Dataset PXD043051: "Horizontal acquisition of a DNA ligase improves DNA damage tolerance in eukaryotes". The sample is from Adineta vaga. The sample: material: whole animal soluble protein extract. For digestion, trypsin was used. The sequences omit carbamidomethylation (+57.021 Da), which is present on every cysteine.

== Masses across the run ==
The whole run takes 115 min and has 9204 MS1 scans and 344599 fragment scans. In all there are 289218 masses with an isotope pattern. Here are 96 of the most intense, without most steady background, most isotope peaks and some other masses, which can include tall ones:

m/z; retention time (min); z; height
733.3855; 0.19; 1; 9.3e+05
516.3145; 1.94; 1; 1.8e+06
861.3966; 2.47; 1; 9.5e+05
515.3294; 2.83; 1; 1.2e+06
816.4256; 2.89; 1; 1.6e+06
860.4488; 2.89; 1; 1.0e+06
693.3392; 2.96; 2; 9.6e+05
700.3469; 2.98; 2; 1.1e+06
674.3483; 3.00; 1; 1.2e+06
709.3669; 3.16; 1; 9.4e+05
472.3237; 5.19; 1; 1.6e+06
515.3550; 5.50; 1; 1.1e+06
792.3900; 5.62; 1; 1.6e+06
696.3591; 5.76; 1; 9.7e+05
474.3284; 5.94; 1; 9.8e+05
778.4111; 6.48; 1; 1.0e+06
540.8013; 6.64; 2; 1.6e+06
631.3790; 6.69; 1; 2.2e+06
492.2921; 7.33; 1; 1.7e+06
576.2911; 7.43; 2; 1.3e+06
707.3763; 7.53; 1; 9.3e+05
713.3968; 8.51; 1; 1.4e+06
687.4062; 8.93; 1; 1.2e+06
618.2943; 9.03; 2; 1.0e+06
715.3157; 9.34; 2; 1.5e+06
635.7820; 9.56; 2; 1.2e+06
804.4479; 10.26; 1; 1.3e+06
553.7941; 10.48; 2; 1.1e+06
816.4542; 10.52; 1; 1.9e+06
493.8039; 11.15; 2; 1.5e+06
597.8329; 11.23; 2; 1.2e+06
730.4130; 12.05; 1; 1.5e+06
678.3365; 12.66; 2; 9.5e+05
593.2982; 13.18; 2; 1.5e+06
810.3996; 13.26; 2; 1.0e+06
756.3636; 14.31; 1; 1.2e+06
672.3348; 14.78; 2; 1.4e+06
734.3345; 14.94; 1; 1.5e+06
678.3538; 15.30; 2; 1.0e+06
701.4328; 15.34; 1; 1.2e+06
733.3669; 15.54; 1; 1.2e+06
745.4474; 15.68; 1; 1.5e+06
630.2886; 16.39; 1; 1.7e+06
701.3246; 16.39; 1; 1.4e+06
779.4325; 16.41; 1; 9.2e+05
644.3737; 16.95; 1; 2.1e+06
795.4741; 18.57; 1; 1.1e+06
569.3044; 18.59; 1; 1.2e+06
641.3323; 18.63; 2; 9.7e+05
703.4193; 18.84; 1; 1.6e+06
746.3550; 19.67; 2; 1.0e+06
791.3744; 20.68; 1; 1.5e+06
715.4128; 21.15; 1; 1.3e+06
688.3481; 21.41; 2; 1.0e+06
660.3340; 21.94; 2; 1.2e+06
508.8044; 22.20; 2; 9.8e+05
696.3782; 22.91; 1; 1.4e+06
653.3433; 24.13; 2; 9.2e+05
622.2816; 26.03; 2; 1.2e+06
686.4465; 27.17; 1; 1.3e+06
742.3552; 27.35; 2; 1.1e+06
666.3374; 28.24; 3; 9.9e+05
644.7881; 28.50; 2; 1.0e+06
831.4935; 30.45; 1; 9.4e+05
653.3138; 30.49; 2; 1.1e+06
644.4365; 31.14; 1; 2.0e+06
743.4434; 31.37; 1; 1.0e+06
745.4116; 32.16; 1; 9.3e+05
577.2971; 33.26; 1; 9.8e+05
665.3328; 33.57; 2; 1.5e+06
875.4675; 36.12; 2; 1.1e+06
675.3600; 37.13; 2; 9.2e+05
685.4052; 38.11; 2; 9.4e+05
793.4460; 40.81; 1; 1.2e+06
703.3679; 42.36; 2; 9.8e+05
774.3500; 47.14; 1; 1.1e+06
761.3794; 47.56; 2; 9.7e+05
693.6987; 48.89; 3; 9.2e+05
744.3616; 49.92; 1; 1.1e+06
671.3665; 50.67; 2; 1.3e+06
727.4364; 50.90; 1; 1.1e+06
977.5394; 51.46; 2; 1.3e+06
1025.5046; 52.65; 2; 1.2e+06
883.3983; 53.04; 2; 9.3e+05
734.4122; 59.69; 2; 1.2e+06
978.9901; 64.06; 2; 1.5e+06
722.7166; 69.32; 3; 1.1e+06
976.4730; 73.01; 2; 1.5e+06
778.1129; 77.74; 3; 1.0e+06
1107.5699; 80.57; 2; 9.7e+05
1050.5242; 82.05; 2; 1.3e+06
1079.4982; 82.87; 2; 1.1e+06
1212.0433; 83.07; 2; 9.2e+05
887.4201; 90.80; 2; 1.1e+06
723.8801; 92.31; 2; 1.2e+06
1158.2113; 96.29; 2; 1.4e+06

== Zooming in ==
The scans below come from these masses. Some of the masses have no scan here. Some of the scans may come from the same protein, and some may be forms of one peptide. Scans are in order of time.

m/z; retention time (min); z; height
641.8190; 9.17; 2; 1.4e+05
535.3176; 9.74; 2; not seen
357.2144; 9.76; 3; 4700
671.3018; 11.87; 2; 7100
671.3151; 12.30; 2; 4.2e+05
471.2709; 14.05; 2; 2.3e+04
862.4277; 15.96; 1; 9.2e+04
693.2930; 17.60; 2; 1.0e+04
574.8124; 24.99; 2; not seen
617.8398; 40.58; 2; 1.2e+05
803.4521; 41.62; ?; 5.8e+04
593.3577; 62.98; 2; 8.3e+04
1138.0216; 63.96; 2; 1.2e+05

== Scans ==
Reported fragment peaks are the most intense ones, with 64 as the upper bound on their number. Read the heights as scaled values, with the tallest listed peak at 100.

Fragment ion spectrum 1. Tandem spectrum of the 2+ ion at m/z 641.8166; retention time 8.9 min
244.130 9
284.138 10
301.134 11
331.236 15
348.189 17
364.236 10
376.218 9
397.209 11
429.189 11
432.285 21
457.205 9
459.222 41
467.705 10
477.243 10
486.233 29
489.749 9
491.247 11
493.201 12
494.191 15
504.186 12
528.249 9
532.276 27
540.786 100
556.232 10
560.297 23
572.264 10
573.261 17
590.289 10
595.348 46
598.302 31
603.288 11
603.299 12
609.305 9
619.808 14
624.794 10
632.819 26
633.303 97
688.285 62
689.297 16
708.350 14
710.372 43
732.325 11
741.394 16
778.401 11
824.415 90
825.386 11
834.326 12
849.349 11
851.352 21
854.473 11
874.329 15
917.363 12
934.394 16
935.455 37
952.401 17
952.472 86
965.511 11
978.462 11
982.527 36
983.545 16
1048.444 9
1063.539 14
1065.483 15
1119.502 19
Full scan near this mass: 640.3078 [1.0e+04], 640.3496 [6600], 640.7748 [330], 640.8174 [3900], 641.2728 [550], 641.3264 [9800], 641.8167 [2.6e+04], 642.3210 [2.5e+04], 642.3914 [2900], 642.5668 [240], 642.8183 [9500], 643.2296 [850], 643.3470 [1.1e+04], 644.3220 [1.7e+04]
Peaks accounted for: 331.236: y3 +LAK, 432.285: y4 +T, 595.348: y5 +Y, 710.372: y6 +D, 824.415: y7 +N, 952.472: y8 +Q, 540.786: y9^2 +K, 598.302: y10^2 +D, 459.222: b4, 573.261: b5 +N, 688.285: b6 +D, 851.352: b7 +Y, 952.401: b8 +T, 1065.483: b9 +L, 935.455: y8-NH3, 1063.539: y9-NH3, 532.276: y9-NH3^2, 556.232: b5-NH3, 834.326: b7-NH3, 934.394: b8-H2O, 467.705: b8-H2O^2, 1048.444: b9-NH3, 1119.502: b10-NH3, 632.819: prec-H2O^2, 633.303: prec-NH3^2, 244.130: int. DK, 486.233: int. DKQN, 494.191: int. NDYT
Candidate: SDKQNDYTLAK [high]
Apparently also in the isolation window: YHQLLHDAASK/2 at m/z 641.83, with 376.218: y4, 429.189: b3, 491.247: y5, 741.394: y7, 854.473: y8, 982.527: y9

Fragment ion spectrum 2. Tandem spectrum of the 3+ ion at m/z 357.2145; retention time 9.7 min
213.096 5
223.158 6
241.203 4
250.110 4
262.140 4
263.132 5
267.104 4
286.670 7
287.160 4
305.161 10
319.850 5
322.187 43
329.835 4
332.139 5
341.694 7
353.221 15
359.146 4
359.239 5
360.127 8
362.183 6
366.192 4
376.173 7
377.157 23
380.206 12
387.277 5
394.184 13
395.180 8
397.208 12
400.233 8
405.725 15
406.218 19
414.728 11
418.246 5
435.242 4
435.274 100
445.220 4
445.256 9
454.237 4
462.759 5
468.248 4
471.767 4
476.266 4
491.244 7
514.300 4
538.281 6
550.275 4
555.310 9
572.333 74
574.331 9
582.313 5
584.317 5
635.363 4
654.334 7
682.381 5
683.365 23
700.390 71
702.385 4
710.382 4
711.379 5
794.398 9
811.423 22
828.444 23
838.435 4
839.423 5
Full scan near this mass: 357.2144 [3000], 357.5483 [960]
Peaks accounted for: 322.187: y2 +FR, 435.274: y3 +L, 572.333: y4 +H, 286.670: y4^2, 700.390: y5 +Q, 828.444: y6 +Q, 414.728: y6^2, 635.363: b5, 305.161: y2-NH3, 418.246: y3-NH3, 555.310: y4-NH3, 683.365: y5-NH3, 811.423: y6-NH3, 406.218: y6-NH3^2, 462.759: y7-NH3^2, 353.221: b3-NH3, 394.184: int. QQH
Candidate: KIQQHLFR [high]

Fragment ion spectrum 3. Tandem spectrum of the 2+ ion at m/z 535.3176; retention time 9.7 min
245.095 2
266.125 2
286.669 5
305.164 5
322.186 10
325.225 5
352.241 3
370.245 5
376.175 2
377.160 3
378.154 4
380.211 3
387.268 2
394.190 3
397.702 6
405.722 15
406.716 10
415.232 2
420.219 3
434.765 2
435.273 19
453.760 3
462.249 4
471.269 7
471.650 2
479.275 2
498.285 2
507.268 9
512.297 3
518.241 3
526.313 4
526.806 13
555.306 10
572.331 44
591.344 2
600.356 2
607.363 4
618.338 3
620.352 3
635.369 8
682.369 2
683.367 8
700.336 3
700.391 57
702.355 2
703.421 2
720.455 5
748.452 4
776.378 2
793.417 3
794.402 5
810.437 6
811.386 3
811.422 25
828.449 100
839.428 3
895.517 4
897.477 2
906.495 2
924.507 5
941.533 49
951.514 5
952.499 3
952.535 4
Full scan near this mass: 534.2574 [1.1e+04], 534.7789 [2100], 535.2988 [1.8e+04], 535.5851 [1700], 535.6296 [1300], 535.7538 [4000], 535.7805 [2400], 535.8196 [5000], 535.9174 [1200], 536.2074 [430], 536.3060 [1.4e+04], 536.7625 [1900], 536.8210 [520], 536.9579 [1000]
Same neutral mass as scan 2, at another charge and at about the same time. The peaks in common include scan 2's b5, y2, y3, y4, y4^2, y5 and y6.
Peaks accounted for: 322.186: y2 +FR, 435.273: y3 +L, 572.331: y4 +H, 286.669: y4^2, 700.391: y5 +Q, 828.449: y6 +Q, 941.533: y7 +I, 471.269: y7^2, 370.245: b3 +KIQ, 635.369: b5 +QH, 748.452: b6 +L, 895.517: b7 +F, 305.164: y2-NH3, 555.306: y4-NH3, 683.367: y5-NH3, 811.422: y6-NH3, 924.507: y7-NH3, 618.338: b5-NH3, 720.455: a6, 526.313: prec-H2O^2, 526.806: prec-NH3^2, 266.125: int. QH, 507.268: int. IQQH
Candidate: KIQQHLFR [high]

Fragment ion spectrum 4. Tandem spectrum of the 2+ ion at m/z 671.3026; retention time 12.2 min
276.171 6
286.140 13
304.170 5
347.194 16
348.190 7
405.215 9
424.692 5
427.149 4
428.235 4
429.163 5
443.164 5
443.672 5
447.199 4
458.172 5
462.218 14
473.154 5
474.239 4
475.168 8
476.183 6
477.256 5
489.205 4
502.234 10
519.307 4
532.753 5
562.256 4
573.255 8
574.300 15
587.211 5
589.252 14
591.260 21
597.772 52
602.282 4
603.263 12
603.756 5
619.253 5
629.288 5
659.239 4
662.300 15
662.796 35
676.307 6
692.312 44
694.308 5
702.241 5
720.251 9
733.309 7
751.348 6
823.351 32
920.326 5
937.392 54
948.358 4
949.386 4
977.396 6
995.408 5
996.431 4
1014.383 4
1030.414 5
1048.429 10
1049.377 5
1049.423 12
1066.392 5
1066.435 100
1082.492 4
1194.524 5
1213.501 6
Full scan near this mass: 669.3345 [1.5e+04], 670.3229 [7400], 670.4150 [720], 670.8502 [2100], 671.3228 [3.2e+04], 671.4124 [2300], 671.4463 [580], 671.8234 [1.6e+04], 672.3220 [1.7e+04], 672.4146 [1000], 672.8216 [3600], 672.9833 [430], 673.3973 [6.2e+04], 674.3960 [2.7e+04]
Peaks accounted for: 347.194: y3 +EAK, 462.218: y4 +D, 591.260: y5 +E, 692.312: y6 +T, 1066.435: y9 +P(ox)NM(ox), 1194.524: y10 +K, 597.772: y10^2, 276.171: b2 +FK, 751.348: b6, 995.408: b8 +ED, 573.255: y5-H2O, 1048.429: y9-H2O, 1049.423: y9-NH3, 977.396: b8-H2O, 489.205: b8-H2O^2, 589.252: b10-H2O^2, 662.300: prec-H2O^2, 662.796: prec-NH3^2, 475.168: int. TEDE, 476.183: int. P(ox)NM(ox)T, 720.251: int. P(ox)NM(ox)TED
Candidate: FKP(ox)NM(ox)TEDEAK [medium]

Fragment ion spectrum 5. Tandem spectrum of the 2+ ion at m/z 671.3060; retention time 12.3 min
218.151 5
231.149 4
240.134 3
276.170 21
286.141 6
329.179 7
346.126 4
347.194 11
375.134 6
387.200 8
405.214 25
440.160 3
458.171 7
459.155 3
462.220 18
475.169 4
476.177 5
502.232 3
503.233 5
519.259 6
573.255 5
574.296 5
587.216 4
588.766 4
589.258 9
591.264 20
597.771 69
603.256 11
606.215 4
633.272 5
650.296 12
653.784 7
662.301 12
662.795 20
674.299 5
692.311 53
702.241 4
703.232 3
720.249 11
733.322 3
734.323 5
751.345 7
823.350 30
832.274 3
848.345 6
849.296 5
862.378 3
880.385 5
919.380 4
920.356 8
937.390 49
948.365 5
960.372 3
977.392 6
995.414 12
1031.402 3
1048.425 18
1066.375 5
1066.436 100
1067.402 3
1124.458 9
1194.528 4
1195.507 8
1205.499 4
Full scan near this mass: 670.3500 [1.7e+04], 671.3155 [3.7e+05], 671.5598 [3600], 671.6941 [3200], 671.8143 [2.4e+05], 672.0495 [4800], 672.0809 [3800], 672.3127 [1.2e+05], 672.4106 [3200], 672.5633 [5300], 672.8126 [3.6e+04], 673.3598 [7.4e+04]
Peaks accounted for: 218.151: y2 +AK, 347.194: y3 +E, 462.220: y4 +D, 591.264: y5 +E, 692.311: y6 +T, 1066.436: y9 +P(ox)NM(ox), 1194.528: y10 +K, 597.771: y10^2, 276.170: b2 +FK, 650.296: b5 +P(ox)NM(ox), 751.345: b6 +T, 880.385: b7 +E, 995.414: b8 +D, 1124.458: b9 +E, 1195.507: b10 +A, 329.179: y3-H2O, 573.255: y5-H2O, 674.299: y6-H2O, 1048.425: y9-H2O, 588.766: y10-H2O^2, 589.258: y10-NH3^2, 633.272: b5-NH3, 734.323: b6-NH3, 862.378: b7-H2O, 977.392: b8-H2O, 662.301: prec-H2O^2, 662.795: prec-NH3^2, 346.126: int. TED, 375.134: int. P(ox)NM(ox), 475.169: int. TEDE, 503.233: int. KP(ox)NM(ox), 720.249: int. P(ox)NM(ox)TED
Candidate: FKP(ox)NM(ox)TEDEAK [medium]

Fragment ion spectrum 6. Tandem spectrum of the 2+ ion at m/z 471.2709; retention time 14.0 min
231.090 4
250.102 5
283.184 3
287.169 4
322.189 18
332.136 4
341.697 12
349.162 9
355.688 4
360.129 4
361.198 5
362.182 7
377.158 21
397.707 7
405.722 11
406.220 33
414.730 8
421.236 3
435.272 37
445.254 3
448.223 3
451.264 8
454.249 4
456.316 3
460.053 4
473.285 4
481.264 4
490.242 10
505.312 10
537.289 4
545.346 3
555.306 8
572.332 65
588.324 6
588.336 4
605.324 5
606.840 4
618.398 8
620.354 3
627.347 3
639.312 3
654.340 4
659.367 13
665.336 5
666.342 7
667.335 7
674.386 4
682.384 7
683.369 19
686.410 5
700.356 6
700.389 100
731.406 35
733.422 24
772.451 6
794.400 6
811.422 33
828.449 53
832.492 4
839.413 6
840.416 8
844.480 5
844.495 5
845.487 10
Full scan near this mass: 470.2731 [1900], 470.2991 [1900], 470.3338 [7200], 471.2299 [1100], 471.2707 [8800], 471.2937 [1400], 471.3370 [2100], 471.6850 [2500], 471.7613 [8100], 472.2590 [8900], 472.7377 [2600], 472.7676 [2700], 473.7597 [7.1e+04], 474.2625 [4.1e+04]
Compared with scan 3, this peptide measures about 128.09 Da lighter. Recurring here: scan 3's y2, y3, y4, y5 and y6. Shifted by that mass: that scan's b6 to 620.354 (b5 here).
Peaks accounted for: 322.189: y2 +FR, 435.272: y3 +L, 572.332: y4 +H, 700.389: y5 +Q, 828.449: y6 +Q, 414.730: y6^2, 620.354: b5, 555.306: y4-NH3, 683.369: y5-NH3, 811.422: y6-NH3, 406.220: y6-NH3^2, 490.242: b4-NH3
Candidate: IQQHLFR [high]

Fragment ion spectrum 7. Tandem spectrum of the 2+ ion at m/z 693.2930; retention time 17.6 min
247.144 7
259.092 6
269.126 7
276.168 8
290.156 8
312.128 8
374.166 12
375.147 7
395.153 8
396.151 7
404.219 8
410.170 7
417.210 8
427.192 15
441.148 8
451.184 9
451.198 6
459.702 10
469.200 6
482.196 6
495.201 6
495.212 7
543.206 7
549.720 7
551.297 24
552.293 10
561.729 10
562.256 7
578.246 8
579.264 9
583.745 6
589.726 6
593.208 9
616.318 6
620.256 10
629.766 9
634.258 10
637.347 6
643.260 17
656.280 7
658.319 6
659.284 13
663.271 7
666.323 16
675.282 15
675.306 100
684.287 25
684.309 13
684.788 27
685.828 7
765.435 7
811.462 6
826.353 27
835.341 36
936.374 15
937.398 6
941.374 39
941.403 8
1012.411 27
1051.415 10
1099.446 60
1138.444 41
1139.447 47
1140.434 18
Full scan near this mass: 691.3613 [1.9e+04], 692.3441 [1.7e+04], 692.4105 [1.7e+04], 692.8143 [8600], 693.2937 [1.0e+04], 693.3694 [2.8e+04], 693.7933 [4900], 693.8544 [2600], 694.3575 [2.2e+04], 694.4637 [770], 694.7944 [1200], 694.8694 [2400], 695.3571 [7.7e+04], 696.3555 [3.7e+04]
Peaks accounted for: 276.168: y2 +TR, 404.219: y3 +Q, 551.297: y4 +F, 666.323: y5 +D, 826.353: y6 +C, 941.374: y7 +D, 1012.411: y8 +A, 1099.446: y9 +S, 374.166: b5, 620.256: y11-H2O^2, 656.280: y12-NH3^2, 269.126: b4-H2O, 427.192: b6-H2O, 684.287: prec-H2O^2, 684.788: prec-NH3^2
Candidate: GAGTSADCDFQTR [high]

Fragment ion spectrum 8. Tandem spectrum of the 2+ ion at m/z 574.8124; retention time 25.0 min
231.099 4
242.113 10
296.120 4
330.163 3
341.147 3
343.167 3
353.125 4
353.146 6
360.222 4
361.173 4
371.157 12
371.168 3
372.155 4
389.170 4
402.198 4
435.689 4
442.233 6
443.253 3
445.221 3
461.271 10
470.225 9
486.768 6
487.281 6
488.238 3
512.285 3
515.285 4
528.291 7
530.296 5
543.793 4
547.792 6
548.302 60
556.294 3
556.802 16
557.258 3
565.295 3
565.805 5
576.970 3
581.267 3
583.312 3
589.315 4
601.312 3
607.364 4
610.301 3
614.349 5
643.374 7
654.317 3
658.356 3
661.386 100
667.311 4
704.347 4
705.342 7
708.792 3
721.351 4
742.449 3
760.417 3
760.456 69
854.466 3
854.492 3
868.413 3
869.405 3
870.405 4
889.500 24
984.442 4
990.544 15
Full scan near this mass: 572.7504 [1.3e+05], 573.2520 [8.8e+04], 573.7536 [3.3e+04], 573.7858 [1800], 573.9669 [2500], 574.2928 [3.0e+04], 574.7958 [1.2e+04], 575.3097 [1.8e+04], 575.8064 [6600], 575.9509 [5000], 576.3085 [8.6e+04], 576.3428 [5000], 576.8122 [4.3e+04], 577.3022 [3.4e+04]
Peaks accounted for: 360.222: y3 +NVK, 461.271: y4 +T, 548.302: y5 +S, 661.386: y6 +L, 760.456: y7 +V, 889.500: y8 +Q(deam), 990.544: y9 +T, 389.170: b4, 488.238: b5 +V, 601.312: b6 +L, 530.296: y5-H2O, 643.374: y6-H2O, 742.449: y7-H2O, 486.768: y9-H2O^2, 242.113: b3-H2O, 371.157: b4-H2O, 470.225: b5-H2O, 583.312: b6-H2O, 361.173: a4, 565.805: prec-H2O^2, 231.099: int. TQ(deam), 330.163: int. TQ(deam)V, 402.198: int. STNV
Candidate: GTTQ(deam)VLSTNVK [high]

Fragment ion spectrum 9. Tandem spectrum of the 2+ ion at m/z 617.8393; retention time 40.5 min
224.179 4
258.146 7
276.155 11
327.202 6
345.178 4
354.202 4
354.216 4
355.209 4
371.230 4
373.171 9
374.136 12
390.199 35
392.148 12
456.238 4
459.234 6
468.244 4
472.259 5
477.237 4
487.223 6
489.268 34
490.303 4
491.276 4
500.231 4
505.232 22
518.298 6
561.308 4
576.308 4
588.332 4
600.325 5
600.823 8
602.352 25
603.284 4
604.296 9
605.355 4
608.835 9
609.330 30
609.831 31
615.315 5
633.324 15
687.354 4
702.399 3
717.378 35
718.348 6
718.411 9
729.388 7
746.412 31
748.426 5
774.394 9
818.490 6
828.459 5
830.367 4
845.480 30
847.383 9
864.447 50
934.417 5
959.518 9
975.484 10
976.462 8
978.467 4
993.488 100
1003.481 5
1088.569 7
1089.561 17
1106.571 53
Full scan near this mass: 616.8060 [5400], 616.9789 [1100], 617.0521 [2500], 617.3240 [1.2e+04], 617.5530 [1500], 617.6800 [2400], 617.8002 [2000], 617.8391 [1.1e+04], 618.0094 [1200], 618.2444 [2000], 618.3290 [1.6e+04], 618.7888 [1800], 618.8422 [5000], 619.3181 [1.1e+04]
Peaks accounted for: 276.155: y2 +EK, 390.199: y3 +N, 489.268: y4 +V, 602.352: y5 +I, 717.378: y6 +D, 864.447: y7 +F, 993.488: y8 +E, 1106.571: y9 +I, 371.230: b3 +KIE, 518.298: b4 +F, 633.324: b5 +D, 746.412: b6 +I, 845.480: b7 +V, 959.518: b8 +N, 1088.569: b9 +E, 258.146: y2-H2O, 373.171: y3-NH3, 975.484: y8-H2O, 976.462: y8-NH3, 224.179: b2-H2O, 354.202: b3-NH3, 615.315: b5-H2O, 729.388: b6-NH3, 828.459: b7-NH3, 490.303: a4, 718.411: a6, 608.835: prec-H2O^2, 609.330: prec-NH3^2, 327.202: int. IVN, 374.136: int. EFD-H2O, 392.148: int. EFD, 505.232: int. IEFD, 609.831: prec-NH3^2 iso1
Candidate: KIEFDIVNEK [high]

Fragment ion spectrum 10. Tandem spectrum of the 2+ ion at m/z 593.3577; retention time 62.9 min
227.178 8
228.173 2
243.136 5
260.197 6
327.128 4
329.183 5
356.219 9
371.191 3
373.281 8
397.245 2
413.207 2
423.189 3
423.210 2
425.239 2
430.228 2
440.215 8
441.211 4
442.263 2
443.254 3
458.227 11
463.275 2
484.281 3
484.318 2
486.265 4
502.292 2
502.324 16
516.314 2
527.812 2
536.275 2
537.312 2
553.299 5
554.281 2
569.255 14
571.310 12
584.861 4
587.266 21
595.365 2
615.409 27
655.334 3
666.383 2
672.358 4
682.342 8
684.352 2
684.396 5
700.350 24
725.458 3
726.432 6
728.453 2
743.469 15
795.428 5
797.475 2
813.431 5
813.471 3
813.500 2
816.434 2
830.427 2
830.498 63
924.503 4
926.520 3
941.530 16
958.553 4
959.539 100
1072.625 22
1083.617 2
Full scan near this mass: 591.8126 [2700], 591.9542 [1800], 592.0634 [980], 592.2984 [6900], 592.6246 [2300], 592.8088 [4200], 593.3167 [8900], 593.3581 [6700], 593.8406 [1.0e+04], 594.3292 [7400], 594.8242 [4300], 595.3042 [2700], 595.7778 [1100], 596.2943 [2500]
Peaks accounted for: 260.197: y2 +LK, 373.281: y3 +L, 502.324: y4 +E, 615.409: y5 +L, 743.469: y6 +Q, 830.498: y7 +S, 959.539: y8 +E, 1072.625: y9 +L, 227.178: b2 +LL, 356.219: b3 +E, 443.254: b4 +S, 571.310: b5 +Q, 684.396: b6 +L, 813.431: b7 +E, 926.520: b8 +L, 484.318: y4-H2O, 725.458: y6-H2O, 726.432: y6-NH3, 813.471: y7-NH3, 941.530: y8-H2O, 527.812: y9-H2O^2, 425.239: b4-H2O, 553.299: b5-H2O, 554.281: b5-NH3, 666.383: b6-H2O, 795.428: b7-H2O, 243.136: int. LE, 329.183: int. SQL, 371.191: int. QLE, 458.227: int. LESQ
Candidate: LLESQLELLK [high]

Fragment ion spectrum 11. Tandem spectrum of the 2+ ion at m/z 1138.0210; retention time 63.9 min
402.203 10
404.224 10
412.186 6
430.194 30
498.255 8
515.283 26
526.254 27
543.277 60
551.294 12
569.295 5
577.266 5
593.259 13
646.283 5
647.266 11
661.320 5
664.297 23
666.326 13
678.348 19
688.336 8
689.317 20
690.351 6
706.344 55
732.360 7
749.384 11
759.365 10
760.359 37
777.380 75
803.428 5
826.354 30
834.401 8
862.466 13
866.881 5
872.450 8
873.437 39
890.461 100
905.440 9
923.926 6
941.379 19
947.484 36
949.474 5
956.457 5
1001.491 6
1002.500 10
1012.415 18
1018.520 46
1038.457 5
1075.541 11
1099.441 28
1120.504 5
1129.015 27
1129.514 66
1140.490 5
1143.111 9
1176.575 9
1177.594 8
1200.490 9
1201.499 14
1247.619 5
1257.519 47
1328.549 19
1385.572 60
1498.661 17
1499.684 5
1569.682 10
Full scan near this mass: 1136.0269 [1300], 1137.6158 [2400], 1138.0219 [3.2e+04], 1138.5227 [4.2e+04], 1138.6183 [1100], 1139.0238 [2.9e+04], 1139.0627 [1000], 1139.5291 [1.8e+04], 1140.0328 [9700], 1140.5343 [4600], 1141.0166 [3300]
Against scan 7, this peptide measures about 889.46 Da heavier. Shared peaks include scan 7's y3, y4, y5, y6, y7, y8 and y9.
Peaks accounted for: 404.224: y3 +QTR, 551.294: y4 +F, 666.326: y5 +D, 826.354: y6 +C, 941.379: y7 +D, 1012.415: y8 +A, 1099.441: y9 +S, 1200.490: y10 +T, 1257.519: y11 +G, 1328.549: y12 +A, 1385.572: y13 +G, 1498.661: y14 +L, 1569.682: y15 +A, 866.881: y16^2 +Y, 430.194: b4, 543.277: b5 +I, 706.344: b6 +Y, 777.380: b7 +A, 890.461: b8 +L, 947.484: b9 +G, 1018.520: b10 +A, 1075.541: b11 +G, 1176.575: b12 +T, 412.186: b4-H2O, 526.254: b5-NH3, 688.336: b6-H2O, 689.317: b6-NH3, 759.365: b7-H2O, 760.359: b7-NH3, 872.450: b8-H2O, 873.437: b8-NH3, 1001.491: b10-NH3, 515.283: a5, 678.348: a6, 749.384: a7, 862.466: a8, 1129.015: prec-H2O^2, 1129.514: prec-NH3^2
Candidate: LSDNIYALGAGTSADCDFQTR [high]

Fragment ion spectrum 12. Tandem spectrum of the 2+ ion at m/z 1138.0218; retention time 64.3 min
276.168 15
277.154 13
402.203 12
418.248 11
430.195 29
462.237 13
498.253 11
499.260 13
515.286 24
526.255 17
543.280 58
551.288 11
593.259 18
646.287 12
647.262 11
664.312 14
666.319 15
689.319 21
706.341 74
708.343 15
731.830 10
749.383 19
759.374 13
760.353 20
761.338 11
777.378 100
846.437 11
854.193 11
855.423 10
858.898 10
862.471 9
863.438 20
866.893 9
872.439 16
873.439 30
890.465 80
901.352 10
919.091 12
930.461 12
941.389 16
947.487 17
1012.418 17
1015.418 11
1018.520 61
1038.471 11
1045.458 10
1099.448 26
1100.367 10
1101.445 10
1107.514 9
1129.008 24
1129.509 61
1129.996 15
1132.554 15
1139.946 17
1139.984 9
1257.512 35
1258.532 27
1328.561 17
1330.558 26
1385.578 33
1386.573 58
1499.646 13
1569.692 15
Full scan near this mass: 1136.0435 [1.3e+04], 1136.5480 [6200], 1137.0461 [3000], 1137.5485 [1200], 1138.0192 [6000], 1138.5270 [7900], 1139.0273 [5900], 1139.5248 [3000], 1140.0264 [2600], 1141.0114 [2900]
The same precursor as scan 11 and at about the same time. Shared peaks include that scan's y7, y8, y9, y11, y12, y13, y15 and y16^2.
Peaks accounted for: 276.168: y2 +TR, 551.288: y4 +FQ, 666.319: y5 +D, 941.389: y7 +DC, 1012.418: y8 +A, 1099.448: y9 +S, 1257.512: y11 +GT, 1328.561: y12 +A, 1385.578: y13 +G, 1569.692: y15 +AL, 866.893: y16^2 +Y, 430.195: b4, 543.280: b5 +I, 706.341: b6 +Y, 777.378: b7 +A, 890.465: b8 +L, 947.487: b9 +G, 1018.520: b10 +A, 526.255: b5-NH3, 689.319: b6-NH3, 759.374: b7-H2O, 760.353: b7-NH3, 872.439: b8-H2O, 873.439: b8-NH3, 930.461: b9-NH3, 515.286: a5, 749.383: a7, 862.471: a8, 1129.008: prec-H2O^2, 1129.509: prec-NH3^2, 277.154: int. IY, 462.237: int. NIYA
Candidate: LSDNIYALGAGTSADCDFQTR [high]

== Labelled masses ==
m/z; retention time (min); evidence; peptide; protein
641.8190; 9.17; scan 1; SDKQNDYTLAK; Proteasome subunit beta (A0A815N0J3)
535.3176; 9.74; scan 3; KIQQHLFR; Proteasome subunit beta (A0A815N0J3)
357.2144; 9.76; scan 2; KIQQHLFR; Proteasome subunit beta (A0A815N0J3)
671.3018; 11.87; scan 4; FKP(ox)NM(ox)TEDEAK (uncertain); a variant or close relative of Proteasome subunit beta (A0A815N0J3), if the peptide is right
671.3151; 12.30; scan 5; FKP(ox)NM(ox)TEDEAK (uncertain); a variant or close relative of Proteasome subunit beta (A0A815N0J3), if the peptide is right
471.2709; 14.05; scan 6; IQQHLFR; Proteasome subunit beta (A0A815N0J3)
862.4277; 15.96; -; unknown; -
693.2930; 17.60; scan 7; GAGTSADCDFQTR; a variant or close relative of Proteasome subunit beta (A0A815N0J3)
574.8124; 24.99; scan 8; GTTQ(deam)VLSTNVK; Proteasome subunit beta (A0A815N0J3)
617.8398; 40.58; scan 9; KIEFDIVNEK; Proteasome subunit beta (A0A815N0J3)
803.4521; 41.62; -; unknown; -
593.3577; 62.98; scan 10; LLESQLELLK; Proteasome subunit beta (A0A815N0J3)
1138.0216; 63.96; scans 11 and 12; LSDNIYALGAGTSADCDFQTR; a variant or close relative of Proteasome subunit beta (A0A815N0J3)

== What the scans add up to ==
- Scans 1, 2, 3, 6, 7, 8, 9, 10, 11 and 12: 8 peptides of Proteasome subunit beta (EDS130_LOCUS38145, A0A815N0J3, Adineta ricciae) or of its close relatives. Scans 4 and 5 may belong here too.